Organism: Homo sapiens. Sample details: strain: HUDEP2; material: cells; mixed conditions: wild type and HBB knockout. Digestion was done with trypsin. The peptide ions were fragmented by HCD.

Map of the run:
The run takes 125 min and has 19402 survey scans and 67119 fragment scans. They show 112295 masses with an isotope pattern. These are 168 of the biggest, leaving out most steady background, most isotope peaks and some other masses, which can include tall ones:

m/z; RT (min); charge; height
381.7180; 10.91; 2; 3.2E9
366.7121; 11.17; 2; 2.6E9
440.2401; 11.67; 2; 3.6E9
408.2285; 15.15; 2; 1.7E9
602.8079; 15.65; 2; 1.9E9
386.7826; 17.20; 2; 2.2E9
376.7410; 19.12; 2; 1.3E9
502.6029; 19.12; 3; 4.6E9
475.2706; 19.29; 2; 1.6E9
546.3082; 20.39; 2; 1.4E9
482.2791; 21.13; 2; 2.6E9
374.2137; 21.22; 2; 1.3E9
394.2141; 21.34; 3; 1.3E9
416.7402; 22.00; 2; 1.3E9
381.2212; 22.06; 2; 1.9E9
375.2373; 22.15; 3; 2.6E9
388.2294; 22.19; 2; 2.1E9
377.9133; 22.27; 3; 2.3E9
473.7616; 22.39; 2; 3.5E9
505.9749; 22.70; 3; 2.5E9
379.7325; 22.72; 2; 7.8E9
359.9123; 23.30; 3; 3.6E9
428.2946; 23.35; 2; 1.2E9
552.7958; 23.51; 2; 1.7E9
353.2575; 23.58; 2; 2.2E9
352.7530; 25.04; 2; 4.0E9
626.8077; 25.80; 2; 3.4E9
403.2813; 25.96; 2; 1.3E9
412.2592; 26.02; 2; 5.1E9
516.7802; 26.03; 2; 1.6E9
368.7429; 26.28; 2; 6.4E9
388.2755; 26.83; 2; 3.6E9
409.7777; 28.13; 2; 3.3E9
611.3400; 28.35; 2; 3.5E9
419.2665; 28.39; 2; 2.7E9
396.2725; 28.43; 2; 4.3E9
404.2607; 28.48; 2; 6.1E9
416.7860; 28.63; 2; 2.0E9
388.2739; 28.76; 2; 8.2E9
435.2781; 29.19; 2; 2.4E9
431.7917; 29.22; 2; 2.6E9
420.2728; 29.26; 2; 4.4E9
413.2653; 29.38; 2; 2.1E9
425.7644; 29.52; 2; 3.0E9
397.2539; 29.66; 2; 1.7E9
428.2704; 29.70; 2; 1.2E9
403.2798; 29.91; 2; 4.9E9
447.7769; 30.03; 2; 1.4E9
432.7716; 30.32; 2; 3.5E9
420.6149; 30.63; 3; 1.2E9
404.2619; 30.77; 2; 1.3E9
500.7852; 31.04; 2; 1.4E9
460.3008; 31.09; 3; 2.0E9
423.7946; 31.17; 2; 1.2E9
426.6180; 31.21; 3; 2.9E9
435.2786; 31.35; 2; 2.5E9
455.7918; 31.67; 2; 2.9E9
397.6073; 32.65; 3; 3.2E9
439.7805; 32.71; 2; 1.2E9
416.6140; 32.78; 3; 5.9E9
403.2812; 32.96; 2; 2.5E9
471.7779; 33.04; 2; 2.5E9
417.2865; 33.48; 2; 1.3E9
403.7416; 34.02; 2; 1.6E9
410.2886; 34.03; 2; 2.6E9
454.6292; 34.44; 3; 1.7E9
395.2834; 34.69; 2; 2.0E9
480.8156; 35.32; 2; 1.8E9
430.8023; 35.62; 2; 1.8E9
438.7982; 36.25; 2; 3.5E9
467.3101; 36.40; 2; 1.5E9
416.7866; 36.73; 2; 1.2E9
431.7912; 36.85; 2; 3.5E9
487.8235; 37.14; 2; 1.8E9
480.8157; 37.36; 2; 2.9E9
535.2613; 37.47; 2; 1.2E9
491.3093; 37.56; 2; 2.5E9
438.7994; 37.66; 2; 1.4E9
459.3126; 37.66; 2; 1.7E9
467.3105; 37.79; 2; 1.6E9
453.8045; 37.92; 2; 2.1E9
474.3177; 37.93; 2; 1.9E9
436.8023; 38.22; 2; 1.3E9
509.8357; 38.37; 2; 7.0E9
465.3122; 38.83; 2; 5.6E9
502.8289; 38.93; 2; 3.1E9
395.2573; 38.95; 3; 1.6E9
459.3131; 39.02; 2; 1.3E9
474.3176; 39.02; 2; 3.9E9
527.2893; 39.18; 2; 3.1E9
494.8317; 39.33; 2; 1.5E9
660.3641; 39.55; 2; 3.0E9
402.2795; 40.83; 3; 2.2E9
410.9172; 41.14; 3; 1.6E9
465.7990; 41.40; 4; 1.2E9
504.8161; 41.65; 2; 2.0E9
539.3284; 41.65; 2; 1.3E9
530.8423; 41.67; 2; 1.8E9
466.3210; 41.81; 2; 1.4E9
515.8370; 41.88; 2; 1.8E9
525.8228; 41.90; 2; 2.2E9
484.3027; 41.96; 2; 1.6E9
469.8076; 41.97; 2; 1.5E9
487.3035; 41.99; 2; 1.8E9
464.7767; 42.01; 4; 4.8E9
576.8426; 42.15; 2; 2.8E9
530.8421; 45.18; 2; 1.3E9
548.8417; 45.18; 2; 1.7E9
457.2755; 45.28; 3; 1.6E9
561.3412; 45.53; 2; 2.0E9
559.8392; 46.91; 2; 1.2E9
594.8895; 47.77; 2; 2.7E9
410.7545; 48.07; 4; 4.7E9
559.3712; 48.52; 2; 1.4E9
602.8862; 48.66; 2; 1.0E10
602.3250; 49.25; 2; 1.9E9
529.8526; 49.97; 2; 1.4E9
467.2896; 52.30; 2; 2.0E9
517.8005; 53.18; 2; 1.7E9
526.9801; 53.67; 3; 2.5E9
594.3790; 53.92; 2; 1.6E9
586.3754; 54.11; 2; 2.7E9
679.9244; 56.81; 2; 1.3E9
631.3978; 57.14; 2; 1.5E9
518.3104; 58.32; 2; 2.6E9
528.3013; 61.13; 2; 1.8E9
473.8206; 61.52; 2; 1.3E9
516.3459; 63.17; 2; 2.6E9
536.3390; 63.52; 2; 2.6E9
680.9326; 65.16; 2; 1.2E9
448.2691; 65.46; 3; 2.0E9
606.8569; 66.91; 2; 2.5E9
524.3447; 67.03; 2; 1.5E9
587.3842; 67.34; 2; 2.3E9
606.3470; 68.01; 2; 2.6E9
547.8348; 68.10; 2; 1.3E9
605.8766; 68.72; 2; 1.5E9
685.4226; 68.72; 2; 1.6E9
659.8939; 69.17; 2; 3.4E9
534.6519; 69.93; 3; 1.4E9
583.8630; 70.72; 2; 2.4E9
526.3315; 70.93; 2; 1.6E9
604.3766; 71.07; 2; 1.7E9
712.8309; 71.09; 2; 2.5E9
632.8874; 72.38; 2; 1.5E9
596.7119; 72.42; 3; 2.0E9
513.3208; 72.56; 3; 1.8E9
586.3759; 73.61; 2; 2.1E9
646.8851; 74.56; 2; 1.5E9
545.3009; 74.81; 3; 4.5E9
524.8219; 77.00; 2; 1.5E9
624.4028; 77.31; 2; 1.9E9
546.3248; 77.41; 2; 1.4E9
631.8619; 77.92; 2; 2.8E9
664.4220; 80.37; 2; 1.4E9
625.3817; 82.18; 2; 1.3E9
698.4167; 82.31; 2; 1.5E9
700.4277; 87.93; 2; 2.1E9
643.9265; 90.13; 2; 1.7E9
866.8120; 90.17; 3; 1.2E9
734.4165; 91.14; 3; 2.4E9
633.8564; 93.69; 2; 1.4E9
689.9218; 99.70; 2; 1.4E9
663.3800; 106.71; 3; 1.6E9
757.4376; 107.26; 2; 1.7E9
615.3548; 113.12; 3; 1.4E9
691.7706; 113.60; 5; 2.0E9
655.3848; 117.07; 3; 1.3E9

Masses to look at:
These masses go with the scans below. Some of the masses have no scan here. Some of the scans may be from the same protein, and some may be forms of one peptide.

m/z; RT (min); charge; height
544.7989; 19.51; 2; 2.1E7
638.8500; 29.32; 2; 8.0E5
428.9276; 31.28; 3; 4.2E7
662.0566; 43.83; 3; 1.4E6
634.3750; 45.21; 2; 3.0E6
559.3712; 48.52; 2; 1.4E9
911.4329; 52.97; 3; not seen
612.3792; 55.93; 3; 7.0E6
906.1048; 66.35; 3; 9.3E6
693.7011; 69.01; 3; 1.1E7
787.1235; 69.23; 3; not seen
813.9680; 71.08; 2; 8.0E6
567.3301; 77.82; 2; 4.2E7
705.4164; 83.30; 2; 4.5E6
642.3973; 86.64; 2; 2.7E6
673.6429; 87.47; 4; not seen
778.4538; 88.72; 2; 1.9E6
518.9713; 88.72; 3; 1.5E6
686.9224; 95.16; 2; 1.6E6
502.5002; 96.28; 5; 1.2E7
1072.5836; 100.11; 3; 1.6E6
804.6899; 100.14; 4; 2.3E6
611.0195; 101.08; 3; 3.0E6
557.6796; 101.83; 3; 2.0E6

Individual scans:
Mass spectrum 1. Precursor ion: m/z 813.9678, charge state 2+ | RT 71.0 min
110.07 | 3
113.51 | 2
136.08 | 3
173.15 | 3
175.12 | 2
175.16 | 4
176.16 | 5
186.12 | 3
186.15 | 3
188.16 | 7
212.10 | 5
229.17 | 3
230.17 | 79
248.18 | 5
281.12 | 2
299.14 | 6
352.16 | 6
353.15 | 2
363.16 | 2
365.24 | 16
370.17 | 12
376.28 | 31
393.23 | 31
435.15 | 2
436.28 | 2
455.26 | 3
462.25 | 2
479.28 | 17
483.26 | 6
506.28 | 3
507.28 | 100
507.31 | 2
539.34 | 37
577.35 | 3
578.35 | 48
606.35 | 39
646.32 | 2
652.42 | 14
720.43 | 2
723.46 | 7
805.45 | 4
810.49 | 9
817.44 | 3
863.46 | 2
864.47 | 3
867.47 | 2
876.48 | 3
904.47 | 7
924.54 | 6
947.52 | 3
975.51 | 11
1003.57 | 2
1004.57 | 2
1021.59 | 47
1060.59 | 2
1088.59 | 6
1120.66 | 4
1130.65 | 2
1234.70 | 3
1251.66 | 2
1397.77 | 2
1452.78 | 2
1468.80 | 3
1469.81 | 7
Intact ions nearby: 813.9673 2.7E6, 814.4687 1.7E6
Match: (tmt)-YNVPNSAIYK(tmt) - confident
Source protein: Protein polybromo-1 (PBRM1, Q86U86)
Fragment annotation: b2 at 507.28; intact tag at 230.17; a3 at 578.35; y7 at 1021.59; b3 at 606.35; y2 at 539.34; y1 at 376.28; b1 at 393.23; a2 at 479.28; a1 at 365.24; y3 at 652.42; int. PNSA at 370.17; b7 at 975.51; y5 at 810.49; b6 at 904.47; y4 at 723.46; int. PNS at 299.14; y6 at 924.54; int. PNSAI at 483.26; b8 at 1088.59; int. PN at 212.10; precursor-NH3++ at 805.45; y8 at 1120.66; Y immonium at 136.08; b5 at 817.44; a7 at 947.52; a6 at 876.48; y9 at 1234.70; y7-NH3 at 1004.57; y7-H2O at 1003.57; int. PNS-H2O at 281.12; b9 at 1251.66; int. PNSAIY at 646.32

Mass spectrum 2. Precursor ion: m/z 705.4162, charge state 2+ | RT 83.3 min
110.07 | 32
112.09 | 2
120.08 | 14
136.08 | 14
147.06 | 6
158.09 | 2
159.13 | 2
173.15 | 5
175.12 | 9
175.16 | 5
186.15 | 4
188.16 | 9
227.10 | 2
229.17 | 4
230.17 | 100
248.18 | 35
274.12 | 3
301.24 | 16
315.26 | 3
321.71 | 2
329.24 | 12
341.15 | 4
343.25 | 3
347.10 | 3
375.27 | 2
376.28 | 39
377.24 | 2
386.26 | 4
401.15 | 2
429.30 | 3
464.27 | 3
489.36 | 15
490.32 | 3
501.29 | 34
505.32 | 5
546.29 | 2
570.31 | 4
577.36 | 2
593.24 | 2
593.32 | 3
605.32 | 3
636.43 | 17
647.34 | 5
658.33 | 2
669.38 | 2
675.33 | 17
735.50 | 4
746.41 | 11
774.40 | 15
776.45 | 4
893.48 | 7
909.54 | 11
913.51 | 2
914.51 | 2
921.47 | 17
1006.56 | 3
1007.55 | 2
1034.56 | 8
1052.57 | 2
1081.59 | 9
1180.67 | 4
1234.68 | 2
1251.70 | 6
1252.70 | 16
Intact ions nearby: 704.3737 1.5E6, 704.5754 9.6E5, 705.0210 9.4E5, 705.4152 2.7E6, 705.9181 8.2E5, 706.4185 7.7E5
Match: [+229.1629]-VGDC[+71.0371]VFIK[+229.1629] - fairly confident
Source protein: Protein polybromo-1 (PBRM1, Q86U86)
Fragment annotation: intact tag at 230.17; y1 at 376.28; b3 at 501.29; b6 at 921.47; y3 at 636.43; b4 at 675.33; a1 at 301.24; y2 at 489.36; b5 at 774.40; F immonium at 120.08; b1 at 329.24; y5 at 909.54; a5 at 746.41; y7 at 1081.59; b7 at 1034.56; a6 at 893.48; y4 at 735.50; b2 at 386.26; int. GDC[+71.0371] at 347.10; int. C[+71.0371]V at 274.12; y6-H2O at 1006.56; y6-NH3 at 1007.55

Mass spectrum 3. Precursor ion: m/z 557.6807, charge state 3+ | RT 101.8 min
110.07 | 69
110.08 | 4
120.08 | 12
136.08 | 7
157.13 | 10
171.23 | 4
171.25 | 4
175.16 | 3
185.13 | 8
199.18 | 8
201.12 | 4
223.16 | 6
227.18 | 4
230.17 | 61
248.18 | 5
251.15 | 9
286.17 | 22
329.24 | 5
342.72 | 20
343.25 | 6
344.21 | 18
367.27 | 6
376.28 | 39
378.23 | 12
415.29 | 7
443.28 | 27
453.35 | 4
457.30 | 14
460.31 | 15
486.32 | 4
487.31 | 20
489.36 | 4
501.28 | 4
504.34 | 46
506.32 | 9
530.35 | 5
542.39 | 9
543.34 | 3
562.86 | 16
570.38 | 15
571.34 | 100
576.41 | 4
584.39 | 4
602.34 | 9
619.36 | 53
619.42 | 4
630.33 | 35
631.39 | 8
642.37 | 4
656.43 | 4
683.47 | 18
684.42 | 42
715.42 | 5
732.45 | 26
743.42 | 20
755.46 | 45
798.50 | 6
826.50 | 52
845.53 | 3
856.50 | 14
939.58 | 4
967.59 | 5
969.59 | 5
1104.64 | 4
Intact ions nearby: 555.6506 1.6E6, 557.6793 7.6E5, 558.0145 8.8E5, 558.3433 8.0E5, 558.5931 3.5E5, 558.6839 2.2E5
Match: (tmt)-NVQIAAILDQK(tmt) - confident
Source protein: RUN and FYVE domain-containing protein 2 (RUFY2, Q8WXA3)
Fragment annotation: b3 at 571.34; intact tag at 230.17; y3 at 619.36; b6 at 826.50; y2 at 504.34; b5 at 755.46; b4 at 684.42; y1 at 376.28; b2 at 443.28; y4 at 732.45; y2-NH3 at 487.31; b1 at 344.21; int. IA-CO at 157.13; y3-NH3 at 602.34; int. IA at 185.13; int. IL-CO at 199.18; a2 at 415.29; a6 at 798.50; y4-NH3 at 715.42; y7-H2O at 969.59; int. IL at 227.18; y2-H2O at 486.32; a4 at 656.43; b7 at 939.58; y5 at 845.53; a3 at 543.34

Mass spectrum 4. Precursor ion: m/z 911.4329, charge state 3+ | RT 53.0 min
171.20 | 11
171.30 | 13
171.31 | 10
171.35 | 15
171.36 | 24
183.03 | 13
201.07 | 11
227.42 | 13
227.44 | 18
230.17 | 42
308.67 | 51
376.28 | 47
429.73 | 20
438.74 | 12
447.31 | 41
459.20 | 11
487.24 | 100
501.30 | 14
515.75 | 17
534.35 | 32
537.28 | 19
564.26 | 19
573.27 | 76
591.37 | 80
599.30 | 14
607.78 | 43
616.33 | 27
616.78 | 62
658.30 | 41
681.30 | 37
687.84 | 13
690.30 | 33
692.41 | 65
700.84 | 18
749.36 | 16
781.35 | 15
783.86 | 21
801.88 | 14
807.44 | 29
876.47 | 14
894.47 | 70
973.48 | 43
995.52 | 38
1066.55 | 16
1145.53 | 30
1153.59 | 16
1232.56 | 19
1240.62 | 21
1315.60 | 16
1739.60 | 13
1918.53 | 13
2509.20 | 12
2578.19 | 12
Match: (tmt)-RDDIEDGDSM(ox)ISSATSDTGSAK(tmt) - confident
Source protein: Protein polybromo-1 (PBRM1, Q86U86)
Fragment annotation: b6++ at 487.24; y4 at 591.37; b8++ at 573.27; y7 at 894.47; y5 at 692.41; b9++ at 616.78; b3++ at 308.67; y1 at 376.28; b6 at 973.48; b9-H2O++ at 607.78; intact tag at 230.17; y2 at 447.31; y8 at 995.52; b10-H2O++ at 681.30; b10++ at 690.30; y3 at 534.35; b8 at 1145.53; y6 at 807.44; b3 at 616.33; y11 at 1240.62; b5++ at 429.73; b9 at 1232.56; b8-H2O++ at 564.26; b7++ at 515.75; y10 at 1153.59; b10-CH4SO at 1315.60; y9 at 1066.55; b12-H2O++ at 781.35; b3-NH3 at 599.30; y7-H2O at 876.47; b2 at 501.30; y7-H2O++ at 438.74

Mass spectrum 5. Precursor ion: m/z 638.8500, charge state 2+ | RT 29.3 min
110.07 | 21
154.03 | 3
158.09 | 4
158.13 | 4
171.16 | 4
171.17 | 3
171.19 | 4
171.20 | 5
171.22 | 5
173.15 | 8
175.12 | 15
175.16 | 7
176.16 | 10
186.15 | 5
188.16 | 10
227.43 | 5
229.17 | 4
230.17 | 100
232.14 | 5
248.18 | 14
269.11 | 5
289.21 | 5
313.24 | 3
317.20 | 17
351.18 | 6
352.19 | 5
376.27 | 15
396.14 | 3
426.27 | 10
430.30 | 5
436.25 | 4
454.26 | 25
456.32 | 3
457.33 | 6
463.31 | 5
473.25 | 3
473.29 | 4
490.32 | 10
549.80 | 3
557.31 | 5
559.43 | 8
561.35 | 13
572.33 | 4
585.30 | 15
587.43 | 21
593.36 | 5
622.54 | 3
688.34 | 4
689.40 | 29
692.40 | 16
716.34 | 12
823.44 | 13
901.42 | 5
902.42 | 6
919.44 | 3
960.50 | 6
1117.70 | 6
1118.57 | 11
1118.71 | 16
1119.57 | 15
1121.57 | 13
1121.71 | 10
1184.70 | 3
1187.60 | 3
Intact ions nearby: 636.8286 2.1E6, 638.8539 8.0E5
Match: (tmt)-SHMMANK(tmt) - confident
Source protein: Protein polybromo-1 (PBRM1, Q86U86)
Fragment annotation: intact tag at 230.17; b2 at 454.26; H immonium at 110.07; b1 at 317.20; y4 at 692.40; y1 at 376.27; b3 at 585.30; y5 at 823.44; y3 at 561.35; b4 at 716.34; a2 at 426.27; y2 at 490.32; y6 at 960.50; b6 isotope at 902.42; a1 at 289.21; b6 at 901.42; a3 at 557.31; a4 at 688.34; b2-H2O at 436.25; y2-NH3 at 473.29

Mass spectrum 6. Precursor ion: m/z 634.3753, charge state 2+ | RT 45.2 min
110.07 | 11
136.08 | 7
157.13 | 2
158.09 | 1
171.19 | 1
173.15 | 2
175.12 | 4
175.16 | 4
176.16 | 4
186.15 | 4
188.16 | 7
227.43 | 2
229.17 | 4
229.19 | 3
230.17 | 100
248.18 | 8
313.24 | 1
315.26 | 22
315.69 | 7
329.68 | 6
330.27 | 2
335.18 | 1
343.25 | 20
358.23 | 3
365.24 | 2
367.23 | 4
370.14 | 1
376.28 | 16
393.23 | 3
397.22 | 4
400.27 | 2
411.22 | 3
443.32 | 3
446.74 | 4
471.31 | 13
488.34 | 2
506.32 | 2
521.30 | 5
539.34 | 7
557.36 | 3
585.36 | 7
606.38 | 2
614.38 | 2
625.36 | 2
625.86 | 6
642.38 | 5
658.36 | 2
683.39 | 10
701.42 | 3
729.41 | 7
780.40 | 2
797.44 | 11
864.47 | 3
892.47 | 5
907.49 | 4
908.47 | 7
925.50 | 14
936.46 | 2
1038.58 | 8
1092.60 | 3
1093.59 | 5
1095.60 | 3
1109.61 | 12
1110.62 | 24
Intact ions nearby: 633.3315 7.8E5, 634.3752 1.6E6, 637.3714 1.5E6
Match: (tmt)-IQNGSYK(tmt) - confident
Source protein: Protein polybromo-1 (PBRM1, Q86U86)
Fragment annotation: intact tag at 230.17; a1 at 315.26; b1 at 343.25; y1 at 376.28; y6 at 925.50; b2 at 471.31; y5 at 797.44; y4 at 683.39; y6-NH3 at 908.47; y2 at 539.34; b3 at 585.36; Y immonium at 136.08; b5 at 729.41; precursor-NH3++ at 625.86; b6 at 892.47; b4 at 642.38; y6-H2O at 907.49; a3 at 557.36; a5 at 701.42; a2 at 443.32; a6 at 864.47; y5-NH3 at 780.40; precursor-H2O++ at 625.36; a4 at 614.38

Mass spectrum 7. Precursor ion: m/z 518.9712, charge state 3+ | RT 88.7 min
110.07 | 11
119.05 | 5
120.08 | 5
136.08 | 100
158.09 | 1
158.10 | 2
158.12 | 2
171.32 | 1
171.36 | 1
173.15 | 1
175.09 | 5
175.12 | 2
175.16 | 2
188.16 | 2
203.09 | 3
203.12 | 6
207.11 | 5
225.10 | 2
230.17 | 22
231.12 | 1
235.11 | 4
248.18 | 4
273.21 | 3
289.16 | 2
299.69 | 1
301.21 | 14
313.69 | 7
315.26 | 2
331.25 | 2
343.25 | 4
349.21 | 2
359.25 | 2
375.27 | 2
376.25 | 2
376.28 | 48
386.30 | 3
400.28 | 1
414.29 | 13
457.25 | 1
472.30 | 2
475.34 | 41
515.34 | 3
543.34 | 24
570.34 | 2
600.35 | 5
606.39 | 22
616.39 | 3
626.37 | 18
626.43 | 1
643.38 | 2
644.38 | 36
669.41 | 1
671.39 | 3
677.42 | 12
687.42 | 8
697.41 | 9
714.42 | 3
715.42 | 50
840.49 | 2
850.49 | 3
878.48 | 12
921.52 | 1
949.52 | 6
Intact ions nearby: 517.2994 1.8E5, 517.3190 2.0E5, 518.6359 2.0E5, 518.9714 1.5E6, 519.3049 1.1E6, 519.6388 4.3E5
Match: (tmt)-AIETAYAMVK(tmt) - confident
Source protein: Probable helicase senataxin (SETX, Q7Z333)
Fragment annotation: Y immonium at 136.08; b5 at 715.42; y1 at 376.28; y2 at 475.34; b4 at 644.38; b3 at 543.34; intact tag at 230.17; y3 at 606.39; b4-H2O at 626.37; b1 at 301.21; b2 at 414.29; b6 at 878.48; y4 at 677.42; b5-H2O at 697.41; a5 at 687.42; b7 at 949.52; int. MV-CO at 203.12; int. AY-CO at 207.11; int. AM-CO at 175.09; int. AY at 235.11; a4 at 616.39; a1 at 273.21; a2 at 386.30; a3 at 515.34; a6 at 850.49; int. AM at 203.09; y5 at 840.49; y1-NH3 at 359.25; a7 at 921.52; int. MV at 231.12

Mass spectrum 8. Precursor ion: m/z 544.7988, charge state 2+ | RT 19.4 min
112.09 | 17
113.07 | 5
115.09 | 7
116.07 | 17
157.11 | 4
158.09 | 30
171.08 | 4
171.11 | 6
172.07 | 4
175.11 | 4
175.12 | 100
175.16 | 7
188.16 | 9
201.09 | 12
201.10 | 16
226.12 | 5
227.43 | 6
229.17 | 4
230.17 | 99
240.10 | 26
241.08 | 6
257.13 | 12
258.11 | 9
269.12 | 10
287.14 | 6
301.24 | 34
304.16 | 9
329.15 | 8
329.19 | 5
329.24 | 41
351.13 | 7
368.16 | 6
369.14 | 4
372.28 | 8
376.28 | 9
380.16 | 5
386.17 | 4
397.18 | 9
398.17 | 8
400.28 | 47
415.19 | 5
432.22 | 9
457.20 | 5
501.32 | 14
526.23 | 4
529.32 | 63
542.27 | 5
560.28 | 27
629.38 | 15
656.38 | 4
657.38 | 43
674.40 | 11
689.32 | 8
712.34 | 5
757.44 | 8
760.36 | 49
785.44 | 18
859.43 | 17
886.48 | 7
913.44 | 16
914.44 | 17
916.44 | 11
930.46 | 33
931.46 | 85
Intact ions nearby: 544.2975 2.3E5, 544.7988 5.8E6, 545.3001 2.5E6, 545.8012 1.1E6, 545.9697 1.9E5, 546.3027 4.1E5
Match: (tmt)-VAEQQER - confident
Source protein: Protein polybromo-1 (PBRM1, Q86U86)
Fragment annotation: y1 at 175.12; intact tag at 230.17; b3 at 529.32; y6 at 760.36; b2 at 400.28; b4 at 657.38; b1 at 329.24; a1 at 301.24; y1-NH3 at 158.09; y4 at 560.28; int. EQ-H2O at 240.10; b5 at 785.44; R-NH3 immonium at 112.09; a4 at 629.38; a3 at 501.32; int. AE at 201.09; int. QQ at 257.13; int. EQ at 258.11; y3 at 432.22; y2 at 304.16; int. AEQ at 329.15; a2 at 372.28; a5 at 757.44; y5 at 689.32; int. EQQ-H2O at 368.16; y2-NH3 at 287.14; y4-H2O at 542.27; int. AEQQ at 457.20; y3-NH3 at 415.19; int. EQQ at 386.17; y1-H2O at 157.11

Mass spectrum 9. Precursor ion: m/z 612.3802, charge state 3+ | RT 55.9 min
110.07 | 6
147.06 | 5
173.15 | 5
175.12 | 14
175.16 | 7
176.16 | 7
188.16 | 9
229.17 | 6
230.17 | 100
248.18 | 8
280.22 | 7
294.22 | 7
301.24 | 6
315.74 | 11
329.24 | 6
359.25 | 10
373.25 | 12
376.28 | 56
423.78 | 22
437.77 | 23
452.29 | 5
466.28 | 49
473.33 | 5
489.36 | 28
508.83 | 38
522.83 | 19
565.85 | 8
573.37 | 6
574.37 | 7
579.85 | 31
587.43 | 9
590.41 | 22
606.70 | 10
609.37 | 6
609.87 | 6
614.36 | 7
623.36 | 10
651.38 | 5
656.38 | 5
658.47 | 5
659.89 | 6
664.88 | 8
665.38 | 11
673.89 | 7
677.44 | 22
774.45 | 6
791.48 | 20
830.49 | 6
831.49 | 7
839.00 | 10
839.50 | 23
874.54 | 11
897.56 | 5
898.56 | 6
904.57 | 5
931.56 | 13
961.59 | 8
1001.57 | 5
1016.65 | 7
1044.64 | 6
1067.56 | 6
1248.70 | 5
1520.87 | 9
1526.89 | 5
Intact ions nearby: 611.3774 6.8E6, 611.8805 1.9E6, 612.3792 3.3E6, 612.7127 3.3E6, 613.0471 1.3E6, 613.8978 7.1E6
Match: (tmt)-K(tmt)ASEGLNSTLK(tmt) - confident
Source protein: tRNA:m(4)X modification enzyme TRM13 homolog (TRMT13, Q9NUP7)
Fragment annotation: intact tag at 230.17; y1 at 376.28; b5++ at 466.28; b7++ at 579.85; y2 at 489.36; b4++ at 437.77; y4 at 677.44; y3 at 590.41; y5 at 791.48; b6++ at 522.83; b5 at 931.56; b3++ at 373.25; b9-H2O++ isotope at 665.38; b4 at 874.54; b8++ at 623.36; precursor-NH3+++ at 606.70; b1 at 587.43; y7 at 961.59; b9-H2O++ at 664.88; b8-H2O++ at 614.36; b1++ at 294.22; a6 at 1016.65; b9++ at 673.89; b6 at 1044.64; b2 at 658.47; y10 at 1248.70; y6 at 904.57

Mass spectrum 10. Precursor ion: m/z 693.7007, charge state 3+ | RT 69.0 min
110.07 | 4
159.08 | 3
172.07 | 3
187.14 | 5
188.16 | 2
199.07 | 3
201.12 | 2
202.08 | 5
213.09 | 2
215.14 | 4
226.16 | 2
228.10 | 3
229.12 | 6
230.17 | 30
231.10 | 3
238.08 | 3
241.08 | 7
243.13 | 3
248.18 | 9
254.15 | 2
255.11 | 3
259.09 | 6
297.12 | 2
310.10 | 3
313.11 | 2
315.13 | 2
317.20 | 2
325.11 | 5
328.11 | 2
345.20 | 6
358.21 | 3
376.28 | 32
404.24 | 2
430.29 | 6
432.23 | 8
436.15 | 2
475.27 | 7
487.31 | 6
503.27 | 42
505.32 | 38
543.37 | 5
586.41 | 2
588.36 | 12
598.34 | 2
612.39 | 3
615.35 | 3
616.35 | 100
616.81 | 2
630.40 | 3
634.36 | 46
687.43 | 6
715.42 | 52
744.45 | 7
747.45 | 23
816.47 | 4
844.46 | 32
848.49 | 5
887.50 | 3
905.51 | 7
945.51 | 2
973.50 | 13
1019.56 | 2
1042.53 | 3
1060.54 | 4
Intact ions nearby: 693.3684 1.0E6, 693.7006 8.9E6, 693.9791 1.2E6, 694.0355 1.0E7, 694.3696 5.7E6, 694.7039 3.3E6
Match: (tmt)-DSALVEESNGTLEEK(tmt) - confident
Source protein: tRNA (adenine(58)-N(1))-methyltransferase non-catalytic subunit TRM6 (TRMT6, Q9UJA5)
Fragment annotation: b4 at 616.35; b5 at 715.42; y3 at 634.36; b3 at 503.27; y2 at 505.32; y1 at 376.28; b6 at 844.46; intact tag at 230.17; y4 at 747.45; b7 at 973.50; a4 at 588.36; b2 at 432.23; a3 at 475.27; y6 at 905.51; int. EE-H2O at 241.08; a5 at 687.43; y2-H2O at 487.31; int. EE at 259.09; b1 at 345.20; int. VE at 229.12; int. SN at 202.08; y5 at 848.49; int. TL-CO at 187.14; b8 at 1060.54; int. TL at 215.14; a6 at 816.47; b8-H2O at 1042.53; y6-H2O at 887.50; int. LE at 243.13; int. SA at 159.08; int. EE-CO at 231.10; int. NG at 172.07; a7 at 945.51; int. VE-CO at 201.12; b4-H2O at 598.34; y7 at 1019.56; a1 at 317.20; a2 at 404.24

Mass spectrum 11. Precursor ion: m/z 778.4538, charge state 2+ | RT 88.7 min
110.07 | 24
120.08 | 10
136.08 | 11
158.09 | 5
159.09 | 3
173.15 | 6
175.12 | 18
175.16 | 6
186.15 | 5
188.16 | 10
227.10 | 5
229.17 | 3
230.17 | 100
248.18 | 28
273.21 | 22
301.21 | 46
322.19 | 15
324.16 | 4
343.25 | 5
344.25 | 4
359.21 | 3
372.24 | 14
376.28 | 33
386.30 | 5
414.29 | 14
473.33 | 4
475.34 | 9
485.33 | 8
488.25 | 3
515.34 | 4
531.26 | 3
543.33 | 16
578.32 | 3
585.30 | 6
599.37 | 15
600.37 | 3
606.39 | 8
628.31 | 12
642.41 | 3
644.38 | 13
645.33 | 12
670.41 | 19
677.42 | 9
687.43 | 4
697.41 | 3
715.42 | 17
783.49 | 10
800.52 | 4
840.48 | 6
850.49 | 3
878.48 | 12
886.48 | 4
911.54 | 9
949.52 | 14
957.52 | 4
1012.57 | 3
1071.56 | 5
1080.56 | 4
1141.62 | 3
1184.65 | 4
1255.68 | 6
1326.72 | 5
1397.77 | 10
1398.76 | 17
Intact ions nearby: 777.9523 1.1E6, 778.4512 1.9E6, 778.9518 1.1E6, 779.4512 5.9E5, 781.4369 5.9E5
Match: (tmt)-AIETAYAMVK(tmt) picked at isotope +1 - confident
Source protein: Probable helicase senataxin (SETX, Q7Z333)
Fragment annotation: intact tag at 230.17; b1 at 301.21; y1 at 376.28; a1 at 273.21; b5 at 715.42; b3 at 543.33; b7 at 949.52; b2 at 414.29; b4 at 644.38; b6 at 878.48; Y immonium at 136.08; y2 at 475.34; y4 at 677.42; y3 at 606.39; y5 at 840.48; a2 at 386.30; a3 at 515.34; a5 at 687.43; b8 at 1080.56; a6 at 850.49; y7 at 1012.57; b5-H2O at 697.41; y8 at 1141.62

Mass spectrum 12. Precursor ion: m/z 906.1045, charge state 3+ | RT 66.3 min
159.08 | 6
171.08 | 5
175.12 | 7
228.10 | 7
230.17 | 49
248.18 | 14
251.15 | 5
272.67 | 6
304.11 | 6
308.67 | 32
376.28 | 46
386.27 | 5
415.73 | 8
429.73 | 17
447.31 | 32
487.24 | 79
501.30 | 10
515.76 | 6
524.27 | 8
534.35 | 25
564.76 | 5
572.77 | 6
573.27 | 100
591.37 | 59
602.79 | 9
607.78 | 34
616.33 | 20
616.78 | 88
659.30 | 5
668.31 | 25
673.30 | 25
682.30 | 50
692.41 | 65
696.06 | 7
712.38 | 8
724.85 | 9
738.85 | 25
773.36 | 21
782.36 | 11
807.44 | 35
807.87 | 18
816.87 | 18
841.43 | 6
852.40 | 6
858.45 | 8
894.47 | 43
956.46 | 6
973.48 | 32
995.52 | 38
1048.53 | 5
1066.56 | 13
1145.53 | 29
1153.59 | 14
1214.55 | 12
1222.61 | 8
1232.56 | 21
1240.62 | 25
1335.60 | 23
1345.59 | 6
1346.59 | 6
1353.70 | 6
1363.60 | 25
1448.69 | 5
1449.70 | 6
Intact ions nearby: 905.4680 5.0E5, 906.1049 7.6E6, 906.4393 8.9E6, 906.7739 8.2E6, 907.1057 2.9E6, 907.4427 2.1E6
Against scan 4, the neutral mass is about 15.99 Da lighter. The peaks in common include that scan's y4, y5, y6, y7, y8, y9, y10 and y11. Moved by the same mass, divided by the ion's charge: scan 4's b10++ to 682.30.
Match: (tmt)-RDDIEDGDSMISSATSDTGSAK(tmt) - confident
Source protein: Protein polybromo-1 (PBRM1, Q86U86)
Fragment annotation: b8++ at 573.27; b9++ at 616.78; b6++ at 487.24; y5 at 692.41; y4 at 591.37; b10++ at 682.30; intact tag at 230.17; y1 at 376.28; y7 at 894.47; y8 at 995.52; y6 at 807.44; b9-H2O++ at 607.78; b6 at 973.48; b3++ at 308.67; y2 at 447.31; b8 at 1145.53; y11 at 1240.62; y3 at 534.35; b11++ at 738.85; b10-H2O++ at 673.30; b10 at 1363.60; a10 at 1335.60; b9 at 1232.56; b12-H2O++ at 773.36; b3 at 616.33; b13-H2O++ at 816.87; b5++ at 429.73; y10 at 1153.59; y9 at 1066.56; b9-H2O at 1214.55; b12++ at 782.36; b2 at 501.30; b4-NH3 at 712.38; b5 at 858.45; y11-H2O at 1222.61; b7++ at 515.76; y12 at 1353.70; int. SA at 159.08; b10-H2O isotope at 1346.59; b6-NH3 at 956.46; b5-NH3 at 841.43; int. TSD at 304.11; b14-H2O++ at 852.40; b10-H2O at 1345.59; b2++ at 251.15; b1 at 386.27

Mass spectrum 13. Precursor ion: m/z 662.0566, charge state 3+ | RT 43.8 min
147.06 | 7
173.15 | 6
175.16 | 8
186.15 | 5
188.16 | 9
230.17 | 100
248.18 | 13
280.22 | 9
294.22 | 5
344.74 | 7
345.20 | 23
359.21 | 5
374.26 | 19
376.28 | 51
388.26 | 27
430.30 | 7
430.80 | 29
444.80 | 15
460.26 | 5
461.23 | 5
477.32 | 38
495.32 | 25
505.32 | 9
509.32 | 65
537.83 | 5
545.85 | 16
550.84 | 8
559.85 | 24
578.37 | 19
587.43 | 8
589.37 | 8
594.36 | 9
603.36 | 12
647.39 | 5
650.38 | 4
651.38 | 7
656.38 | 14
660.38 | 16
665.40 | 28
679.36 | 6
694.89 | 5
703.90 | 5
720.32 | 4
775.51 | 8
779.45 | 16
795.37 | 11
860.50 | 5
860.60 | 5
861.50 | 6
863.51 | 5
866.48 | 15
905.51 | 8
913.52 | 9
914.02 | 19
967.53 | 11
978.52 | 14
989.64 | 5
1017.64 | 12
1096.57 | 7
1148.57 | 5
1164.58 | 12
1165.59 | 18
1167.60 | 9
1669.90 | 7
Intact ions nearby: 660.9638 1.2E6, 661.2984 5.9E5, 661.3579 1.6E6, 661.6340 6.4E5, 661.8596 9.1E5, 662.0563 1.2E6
Match: (tmt)-K(tmt)TSLETSNSTTK(tmt) - confident
Source protein: tRNA:m(4)X modification enzyme TRM13 homolog (TRMT13, Q9NUP7)
Fragment annotation: intact tag at 230.17; b5++ at 509.32; y1 at 376.28; y2 at 477.32; y4 at 665.40; b3++ at 388.26; b6++ at 559.85; y3 at 578.37; b8++ at 660.38; y5 at 779.45; y6 at 866.48; b4++ at 444.80; precursor-NH3+++ at 656.38; b7++ at 603.36; b5 at 1017.64; y7 at 967.53; b7-H2O++ at 594.36; b6-H2O++ at 550.84; b3 at 775.51; b1 at 587.43; y8 at 1096.57; b2++ at 344.74; b8-H2O++ at 651.38; b9++ at 703.90; a5 at 989.64; b1++ at 294.22; b9-H2O++ at 694.89

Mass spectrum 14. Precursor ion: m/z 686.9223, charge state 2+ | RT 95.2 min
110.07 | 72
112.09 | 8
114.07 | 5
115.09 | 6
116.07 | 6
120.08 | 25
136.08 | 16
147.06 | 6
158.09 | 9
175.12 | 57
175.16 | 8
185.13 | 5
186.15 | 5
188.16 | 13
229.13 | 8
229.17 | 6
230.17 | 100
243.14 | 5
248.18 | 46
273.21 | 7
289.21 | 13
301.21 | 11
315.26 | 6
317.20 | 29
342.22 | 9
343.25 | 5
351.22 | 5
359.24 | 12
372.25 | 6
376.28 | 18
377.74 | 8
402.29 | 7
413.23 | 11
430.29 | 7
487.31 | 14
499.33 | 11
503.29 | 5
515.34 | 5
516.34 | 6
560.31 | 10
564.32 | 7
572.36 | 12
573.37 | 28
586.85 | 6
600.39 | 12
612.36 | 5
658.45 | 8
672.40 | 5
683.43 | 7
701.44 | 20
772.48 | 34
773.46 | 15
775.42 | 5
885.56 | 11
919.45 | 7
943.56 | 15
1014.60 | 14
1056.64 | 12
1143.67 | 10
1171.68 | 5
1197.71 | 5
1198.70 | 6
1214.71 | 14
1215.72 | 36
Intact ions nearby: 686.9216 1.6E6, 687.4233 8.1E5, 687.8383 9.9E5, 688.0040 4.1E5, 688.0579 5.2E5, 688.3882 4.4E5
Match: (tmt)-SLGITAIELAR - confident
Source protein: Serine/threonine-protein kinase 24 (STK24, Q9Y6E0)
Fragment annotation: intact tag at 230.17; y1 at 175.12; b6 at 772.48; b1 at 317.20; b5 at 701.44; y9 at 943.56; b8 at 1014.60; b3 at 487.31; a1 at 289.21; y3 at 359.24; y10 at 1056.64; b4 at 600.39; b7 at 885.56; y3-NH3 at 342.22; y1-NH3 at 158.09; R-NH3 immonium at 112.09; y2-NH3 at 229.13; b5-H2O at 683.43; b2 at 430.29; a2 at 402.29; y6 at 672.40

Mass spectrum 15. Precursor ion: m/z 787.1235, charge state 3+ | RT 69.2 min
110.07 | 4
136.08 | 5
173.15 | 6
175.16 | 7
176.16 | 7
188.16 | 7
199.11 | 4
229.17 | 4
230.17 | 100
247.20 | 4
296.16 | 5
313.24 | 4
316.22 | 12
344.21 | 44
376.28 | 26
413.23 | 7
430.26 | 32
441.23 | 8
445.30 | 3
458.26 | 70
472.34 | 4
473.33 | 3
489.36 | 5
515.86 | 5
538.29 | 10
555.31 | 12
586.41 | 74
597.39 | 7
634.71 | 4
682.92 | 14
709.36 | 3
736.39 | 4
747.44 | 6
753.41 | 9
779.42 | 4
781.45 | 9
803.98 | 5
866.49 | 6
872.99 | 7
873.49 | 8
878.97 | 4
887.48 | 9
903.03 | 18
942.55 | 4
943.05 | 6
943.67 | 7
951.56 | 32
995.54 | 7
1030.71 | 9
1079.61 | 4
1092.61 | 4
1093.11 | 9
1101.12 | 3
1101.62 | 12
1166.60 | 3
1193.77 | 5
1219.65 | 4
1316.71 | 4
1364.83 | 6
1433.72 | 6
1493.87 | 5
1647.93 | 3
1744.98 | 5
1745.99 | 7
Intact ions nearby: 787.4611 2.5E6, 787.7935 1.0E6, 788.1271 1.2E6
Match: (tmt)-NNPPTLEGNYSK(tmt)PLK(tmt) - confident
Source protein: Serine/threonine-protein kinase 24 (STK24, Q9Y6E0)
Fragment annotation: intact tag at 230.17; y3 at 586.41; b2 at 458.26; b1 at 344.21; y13++ at 951.56; a2 at 430.26; y1 at 376.28; y12++ at 903.03; y8++ at 682.92; a1 at 316.22; b3 at 555.31; b3-NH3 at 538.29; b5 at 753.41; b12++ at 887.48; precursor-NH3+++ at 781.45; y5 at 1030.71; b2-NH3 at 441.23; y6++ at 597.39; y4 at 943.67; b7 at 995.54; b6 at 866.49; y9++ at 747.44; y13-NH3++ at 943.05; y8 at 1364.83; y9 at 1493.87; Y immonium at 136.08; y2 at 489.36; int. PPT at 296.16; y5++ at 515.86; y10++ at 803.98; y6 at 1193.77; b12-NH3++ at 878.97; y13+++ at 634.71; y13-H2O++ at 942.55; y4++ at 472.34; b5-NH3 at 736.39; int. PT at 199.11; b9 at 1166.60; int. SK(tmt) at 445.30

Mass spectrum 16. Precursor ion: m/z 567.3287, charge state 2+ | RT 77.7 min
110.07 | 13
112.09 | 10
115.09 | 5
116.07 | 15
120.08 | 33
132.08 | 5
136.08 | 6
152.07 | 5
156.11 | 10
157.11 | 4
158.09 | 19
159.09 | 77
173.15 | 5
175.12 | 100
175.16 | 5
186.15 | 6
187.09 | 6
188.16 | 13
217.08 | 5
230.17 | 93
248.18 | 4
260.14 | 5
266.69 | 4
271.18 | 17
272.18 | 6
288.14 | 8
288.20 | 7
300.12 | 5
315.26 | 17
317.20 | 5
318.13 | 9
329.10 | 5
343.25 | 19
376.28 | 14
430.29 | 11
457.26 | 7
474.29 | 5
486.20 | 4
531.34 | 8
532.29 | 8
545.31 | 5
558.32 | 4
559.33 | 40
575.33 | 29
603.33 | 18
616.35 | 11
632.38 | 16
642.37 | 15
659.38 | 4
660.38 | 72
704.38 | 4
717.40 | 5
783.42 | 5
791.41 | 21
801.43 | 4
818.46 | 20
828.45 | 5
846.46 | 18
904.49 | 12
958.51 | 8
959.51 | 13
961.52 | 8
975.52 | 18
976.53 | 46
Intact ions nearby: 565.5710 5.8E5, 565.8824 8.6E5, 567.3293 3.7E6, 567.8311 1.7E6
Match: (tmt)-LSETWLR - confident
Source protein: tRNA (adenine(58)-N(1))-methyltransferase non-catalytic subunit TRM6 (TRMT6, Q9UJA5)
Fragment annotation: y1 at 175.12; intact tag at 230.17; W immonium at 159.09; b4 at 660.38; b3 at 559.33; y4 at 575.33; y6 at 791.41; a5 at 818.46; y1-NH3 at 158.09; b1 at 343.25; b5 at 846.46; y2-NH3 at 271.18; a1 at 315.26; a4 at 632.38; b4-H2O at 642.37; b2 at 430.29; R-NH3 immonium at 112.09; int. SET at 318.13; int. TW at 288.14; y2 at 288.20; y3-NH3 at 457.26; int. TW-CO at 260.14; b5-H2O at 828.45; int. SET-H2O at 300.12; y3 at 474.29; int. SE at 217.08; y5 at 704.38; y1-H2O at 157.11

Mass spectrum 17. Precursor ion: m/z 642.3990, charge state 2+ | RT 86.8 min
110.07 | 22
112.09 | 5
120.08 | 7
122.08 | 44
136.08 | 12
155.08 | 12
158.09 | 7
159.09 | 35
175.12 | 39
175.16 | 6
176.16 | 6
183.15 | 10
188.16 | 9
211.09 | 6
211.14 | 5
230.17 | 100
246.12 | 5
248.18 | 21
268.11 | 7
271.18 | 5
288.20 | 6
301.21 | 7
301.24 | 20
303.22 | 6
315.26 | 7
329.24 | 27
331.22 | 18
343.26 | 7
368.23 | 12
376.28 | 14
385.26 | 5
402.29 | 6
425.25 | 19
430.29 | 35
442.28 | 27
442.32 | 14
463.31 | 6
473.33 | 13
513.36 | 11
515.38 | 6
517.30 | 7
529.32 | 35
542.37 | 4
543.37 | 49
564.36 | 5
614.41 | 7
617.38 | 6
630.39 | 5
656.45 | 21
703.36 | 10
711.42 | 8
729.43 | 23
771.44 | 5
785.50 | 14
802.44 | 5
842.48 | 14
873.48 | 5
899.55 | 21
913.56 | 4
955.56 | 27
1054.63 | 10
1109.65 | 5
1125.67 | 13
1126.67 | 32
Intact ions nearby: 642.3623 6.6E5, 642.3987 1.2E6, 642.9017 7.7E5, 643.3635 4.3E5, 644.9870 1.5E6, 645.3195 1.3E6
Match: (tmt)-VLAESLGPLR - confident
Source protein: Taperin (TPRN, Q4KMQ1)
Fragment annotation: intact tag at 230.17; y1 at 175.12; b1 at 329.24; y4 at 442.28; y9 at 955.56; b5 at 729.43; b7 at 899.55; a1 at 301.24; y4-NH3 at 425.25; b2 at 442.32; y8 at 842.48; y3-NH3 at 368.23; b3 at 513.36; b5-H2O at 711.42; y1-NH3 at 158.09; y2 at 288.20; R-NH3 immonium at 112.09; y7 at 771.44; y2-NH3 at 271.18; y3 at 385.26

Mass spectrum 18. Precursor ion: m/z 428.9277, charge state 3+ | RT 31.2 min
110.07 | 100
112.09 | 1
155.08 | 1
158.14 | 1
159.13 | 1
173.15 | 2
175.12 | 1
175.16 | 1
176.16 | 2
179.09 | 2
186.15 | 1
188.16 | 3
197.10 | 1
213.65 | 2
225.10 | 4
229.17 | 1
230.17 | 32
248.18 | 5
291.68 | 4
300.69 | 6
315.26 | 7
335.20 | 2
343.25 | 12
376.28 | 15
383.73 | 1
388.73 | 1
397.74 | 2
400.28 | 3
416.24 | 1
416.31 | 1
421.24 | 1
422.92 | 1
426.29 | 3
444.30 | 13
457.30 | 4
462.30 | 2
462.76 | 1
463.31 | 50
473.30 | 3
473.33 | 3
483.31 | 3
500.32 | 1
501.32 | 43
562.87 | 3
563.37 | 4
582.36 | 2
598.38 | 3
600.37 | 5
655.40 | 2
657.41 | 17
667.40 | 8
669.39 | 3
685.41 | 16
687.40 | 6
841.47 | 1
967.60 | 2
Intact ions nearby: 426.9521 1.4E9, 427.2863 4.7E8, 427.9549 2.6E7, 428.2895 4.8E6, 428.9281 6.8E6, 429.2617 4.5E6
Match: (tmt)-LTGPSHSK(tmt) - confident
Source protein: Protein polybromo-1 (PBRM1, Q86U86)
Fragment annotation: H immonium at 110.07; y2 at 463.31; b3 at 501.32; intact tag at 230.17; a5 at 657.41; b5 at 685.41; y1 at 376.28; b2 at 444.30; b1 at 343.25; b5-H2O at 667.40; a1 at 315.26; y4 at 687.40; y3++ at 300.69; y3 at 600.37; y3-H2O++ at 291.68; int. SH at 225.10; a3 at 473.33; b3-H2O at 483.31; b4 at 598.38; b2-H2O at 426.29; y4-H2O at 669.39; y3-H2O at 582.36; y4-H2O++ at 335.20; int. SH-CO at 197.10; a2 at 416.31; y6++ at 421.24; precursor-H2O+++ at 422.92; y6 at 841.47; y7-H2O++ at 462.76; int. GP at 155.08; y5-H2O++ at 383.73

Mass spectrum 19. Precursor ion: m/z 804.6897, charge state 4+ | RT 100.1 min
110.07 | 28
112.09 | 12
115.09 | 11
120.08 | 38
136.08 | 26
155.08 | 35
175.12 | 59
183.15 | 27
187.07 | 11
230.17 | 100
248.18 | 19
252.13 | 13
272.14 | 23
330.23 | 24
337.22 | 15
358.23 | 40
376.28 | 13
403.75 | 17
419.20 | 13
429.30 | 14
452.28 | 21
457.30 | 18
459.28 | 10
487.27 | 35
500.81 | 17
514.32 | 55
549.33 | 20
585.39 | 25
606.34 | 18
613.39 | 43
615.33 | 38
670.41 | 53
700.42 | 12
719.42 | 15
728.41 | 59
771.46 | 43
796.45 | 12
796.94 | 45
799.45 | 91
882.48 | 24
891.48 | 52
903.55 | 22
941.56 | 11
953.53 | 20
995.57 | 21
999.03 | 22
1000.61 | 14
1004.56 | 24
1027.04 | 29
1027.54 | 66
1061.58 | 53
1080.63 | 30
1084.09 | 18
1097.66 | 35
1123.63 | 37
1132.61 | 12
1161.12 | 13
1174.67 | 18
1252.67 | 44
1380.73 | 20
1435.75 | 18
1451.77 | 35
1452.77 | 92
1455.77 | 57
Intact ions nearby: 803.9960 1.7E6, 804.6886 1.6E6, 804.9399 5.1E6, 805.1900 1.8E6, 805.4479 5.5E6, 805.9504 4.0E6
Match: (tmt)-GGLGVGEPGPLGGGGSGGPQMGLPPPPPALRPR - fairly confident
Source protein: PDZ domain-containing protein GIPC1 (GIPC1, O14908)
Fragment annotation: intact tag at 230.17; b7 at 799.45; y22++ isotope at 1027.54; y1 at 175.12; b4 at 514.32; b6 at 670.41; b5 at 613.39; a7 at 771.46; y10 at 1097.66; y10-NH3 at 1080.63; y22++ at 1027.04; a5 at 585.39; y8 at 903.55; y8++ at 452.28; b9 at 953.53; y10++ at 549.33; b3 at 457.30; y9++ at 500.81; y7++ at 403.75; y9 at 1000.61; a3 at 429.30; int. PGP at 252.13; R-NH3 immonium at 112.09

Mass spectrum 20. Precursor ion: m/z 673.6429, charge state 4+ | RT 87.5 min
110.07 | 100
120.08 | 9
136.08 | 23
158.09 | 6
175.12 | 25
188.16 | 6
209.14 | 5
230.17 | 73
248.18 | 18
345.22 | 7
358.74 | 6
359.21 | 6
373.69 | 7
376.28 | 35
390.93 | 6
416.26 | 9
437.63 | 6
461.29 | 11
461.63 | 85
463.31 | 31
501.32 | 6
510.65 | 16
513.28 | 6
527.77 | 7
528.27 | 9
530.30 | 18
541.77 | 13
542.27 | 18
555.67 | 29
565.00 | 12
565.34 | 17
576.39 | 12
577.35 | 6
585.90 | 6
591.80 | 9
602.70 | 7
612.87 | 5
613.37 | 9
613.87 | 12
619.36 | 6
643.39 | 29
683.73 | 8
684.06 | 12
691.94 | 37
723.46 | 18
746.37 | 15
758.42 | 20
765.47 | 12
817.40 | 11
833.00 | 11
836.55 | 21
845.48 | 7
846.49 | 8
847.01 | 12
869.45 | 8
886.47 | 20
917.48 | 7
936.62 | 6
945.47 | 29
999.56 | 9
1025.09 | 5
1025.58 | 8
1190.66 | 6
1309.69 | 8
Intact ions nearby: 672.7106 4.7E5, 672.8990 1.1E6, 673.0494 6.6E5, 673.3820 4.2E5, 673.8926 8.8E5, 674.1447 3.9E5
Match: (tmt)-EK(tmt)PK(tmt)PDFYIQDINAGLR - confident
Source protein: tRNA:m(4)X modification enzyme TRM13 homolog (TRMT13, Q9NUP7)
Fragment annotation: b6+++ at 461.63; intact tag at 230.17; b6++ at 691.94; y6 at 643.39; y1 at 175.12; Y immonium at 136.08; y7 at 758.42; y8 at 886.47; y5 at 530.30; b8+++ isotope at 565.34; b7+++ at 510.65; b8+++ at 565.00; b8++ at 847.01; b7++ at 765.47; b11+++ isotope at 684.06; y9 at 999.56; y4 at 416.26; F immonium at 120.08; y8-NH3 at 869.45; y11 at 1309.69; b11++ isotope at 1025.58; b11+++ at 683.73; y3 at 345.22; b9+++ at 602.70; b2++ at 358.74; y5-NH3 at 513.28; b4++ at 585.90; b4+++ at 390.93; y1-NH3 at 158.09; b1 at 359.21; b11++ at 1025.09
Looks chimeric with: (tmt)-MQQEAQHVLFLSK(tmt) [z=3] - y1 at 376.28; y2 at 463.31; y3 at 576.39; y4 at 723.46; b4 at 746.37; b5 at 817.40; y5 at 836.55; b6 at 945.47

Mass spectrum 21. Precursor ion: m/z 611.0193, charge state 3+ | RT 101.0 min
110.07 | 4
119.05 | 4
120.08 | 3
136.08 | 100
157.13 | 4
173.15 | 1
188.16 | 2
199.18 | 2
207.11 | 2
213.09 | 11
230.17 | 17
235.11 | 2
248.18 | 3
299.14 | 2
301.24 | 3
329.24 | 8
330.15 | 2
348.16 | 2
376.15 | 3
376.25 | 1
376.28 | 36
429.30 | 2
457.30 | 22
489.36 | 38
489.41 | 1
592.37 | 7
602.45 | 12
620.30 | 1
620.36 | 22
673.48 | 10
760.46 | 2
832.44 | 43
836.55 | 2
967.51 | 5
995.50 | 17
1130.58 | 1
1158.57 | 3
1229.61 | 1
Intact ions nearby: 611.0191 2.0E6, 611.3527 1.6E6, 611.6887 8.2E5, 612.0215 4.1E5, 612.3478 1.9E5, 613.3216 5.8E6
Match: (tmt)-VQYPDYYAIIK(tmt) - confident
Source protein: Protein polybromo-1 (PBRM1, Q86U86)
Fragment annotation: Y immonium at 136.08; b5 at 832.44; y2 at 489.36; y1 at 376.28; b3 at 620.36; b2 at 457.30; b6 at 995.50; intact tag at 230.17; y3 at 602.45; int. PD at 213.09; y4 at 673.48; b1 at 329.24; a3 at 592.37; a6 at 967.51; a1 at 301.24; int. YPD at 376.15; b7 at 1158.57; a2 at 429.30; int. YA-CO at 207.11; int. YA at 235.11; y5 at 836.55; b8 at 1229.61; a7 at 1130.58

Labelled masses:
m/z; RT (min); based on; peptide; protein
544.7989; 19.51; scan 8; (tmt)-VAEQQER; PBRM1
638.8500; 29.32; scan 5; (tmt)-SHMMANK(tmt); PBRM1
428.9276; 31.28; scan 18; (tmt)-LTGPSHSK(tmt); PBRM1
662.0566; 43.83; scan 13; (tmt)-K(tmt)TSLETSNSTTK(tmt); TRMT13
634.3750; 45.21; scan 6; (tmt)-IQNGSYK(tmt); PBRM1
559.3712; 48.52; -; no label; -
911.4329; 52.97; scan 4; (tmt)-RDDIEDGDSM(ox)ISSATSDTGSAK(tmt); PBRM1
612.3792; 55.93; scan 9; (tmt)-K(tmt)ASEGLNSTLK(tmt); TRMT13
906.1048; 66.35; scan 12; (tmt)-RDDIEDGDSMISSATSDTGSAK(tmt); PBRM1
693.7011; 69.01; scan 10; (tmt)-DSALVEESNGTLEEK(tmt); TRMT6
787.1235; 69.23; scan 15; (tmt)-NNPPTLEGNYSK(tmt)PLK(tmt); STK24
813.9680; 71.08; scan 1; (tmt)-YNVPNSAIYK(tmt); PBRM1
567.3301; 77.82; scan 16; (tmt)-LSETWLR; TRMT6
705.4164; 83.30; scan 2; [+229.1629]-VGDC[+71.0371]VFIK[+229.1629]; PBRM1
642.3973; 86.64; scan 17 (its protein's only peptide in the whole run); (tmt)-VLAESLGPLR; TPRN (rests on one peptide)
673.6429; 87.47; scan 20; (tmt)-EK(tmt)PK(tmt)PDFYIQDINAGLR; TRMT13
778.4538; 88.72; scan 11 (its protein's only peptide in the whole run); (tmt)-AIETAYAMVK(tmt) picked at isotope +1; SETX (rests on one peptide)
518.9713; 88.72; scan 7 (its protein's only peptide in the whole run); (tmt)-AIETAYAMVK(tmt); SETX (rests on one peptide)
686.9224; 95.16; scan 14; (tmt)-SLGITAIELAR; STK24
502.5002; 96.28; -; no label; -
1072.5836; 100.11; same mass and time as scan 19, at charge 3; (tmt)-GGLGVGEPGPLGGGGSGGPQMGLPPPPPALRPR; GIPC1
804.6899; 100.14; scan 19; (tmt)-GGLGVGEPGPLGGGGSGGPQMGLPPPPPALRPR; GIPC1
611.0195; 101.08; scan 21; (tmt)-VQYPDYYAIIK(tmt); PBRM1
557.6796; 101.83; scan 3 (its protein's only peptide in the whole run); (tmt)-NVQIAAILDQK(tmt); RUFY2 (rests on one peptide)

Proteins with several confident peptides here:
- Scans 1, 2, 4, 5, 6, 8, 12, 18 and 21: 8 peptides of Protein polybromo-1 (PBRM1, Q86U86). These scans cover residues 215-225, 237-243, 310-317, 462-471, 490-511, 711-717, 1160-1167 and 1435-1441 of its 1689 residues.
- Scans 9, 13 and 20: 3 peptides of tRNA:m(4)X modification enzyme TRM13 homolog (TRMT13, Q9NUP7). These scans cover residues 83-99, 128-138 and 377-388 of its 481 residues.
- Scans 10 and 16: 2 peptides of tRNA (adenine(58)-N(1))-methyltransferase non-catalytic subunit TRM6 (TRMT6, Q9UJA5). These scans cover residues 281-295 and 425-431 of its 497 residues.
- Scans 14 and 15: 2 peptides of Serine/threonine-protein kinase 24 (STK24, Q9Y6E0). These scans cover residues 216-226 and 246-260 of its 443 residues.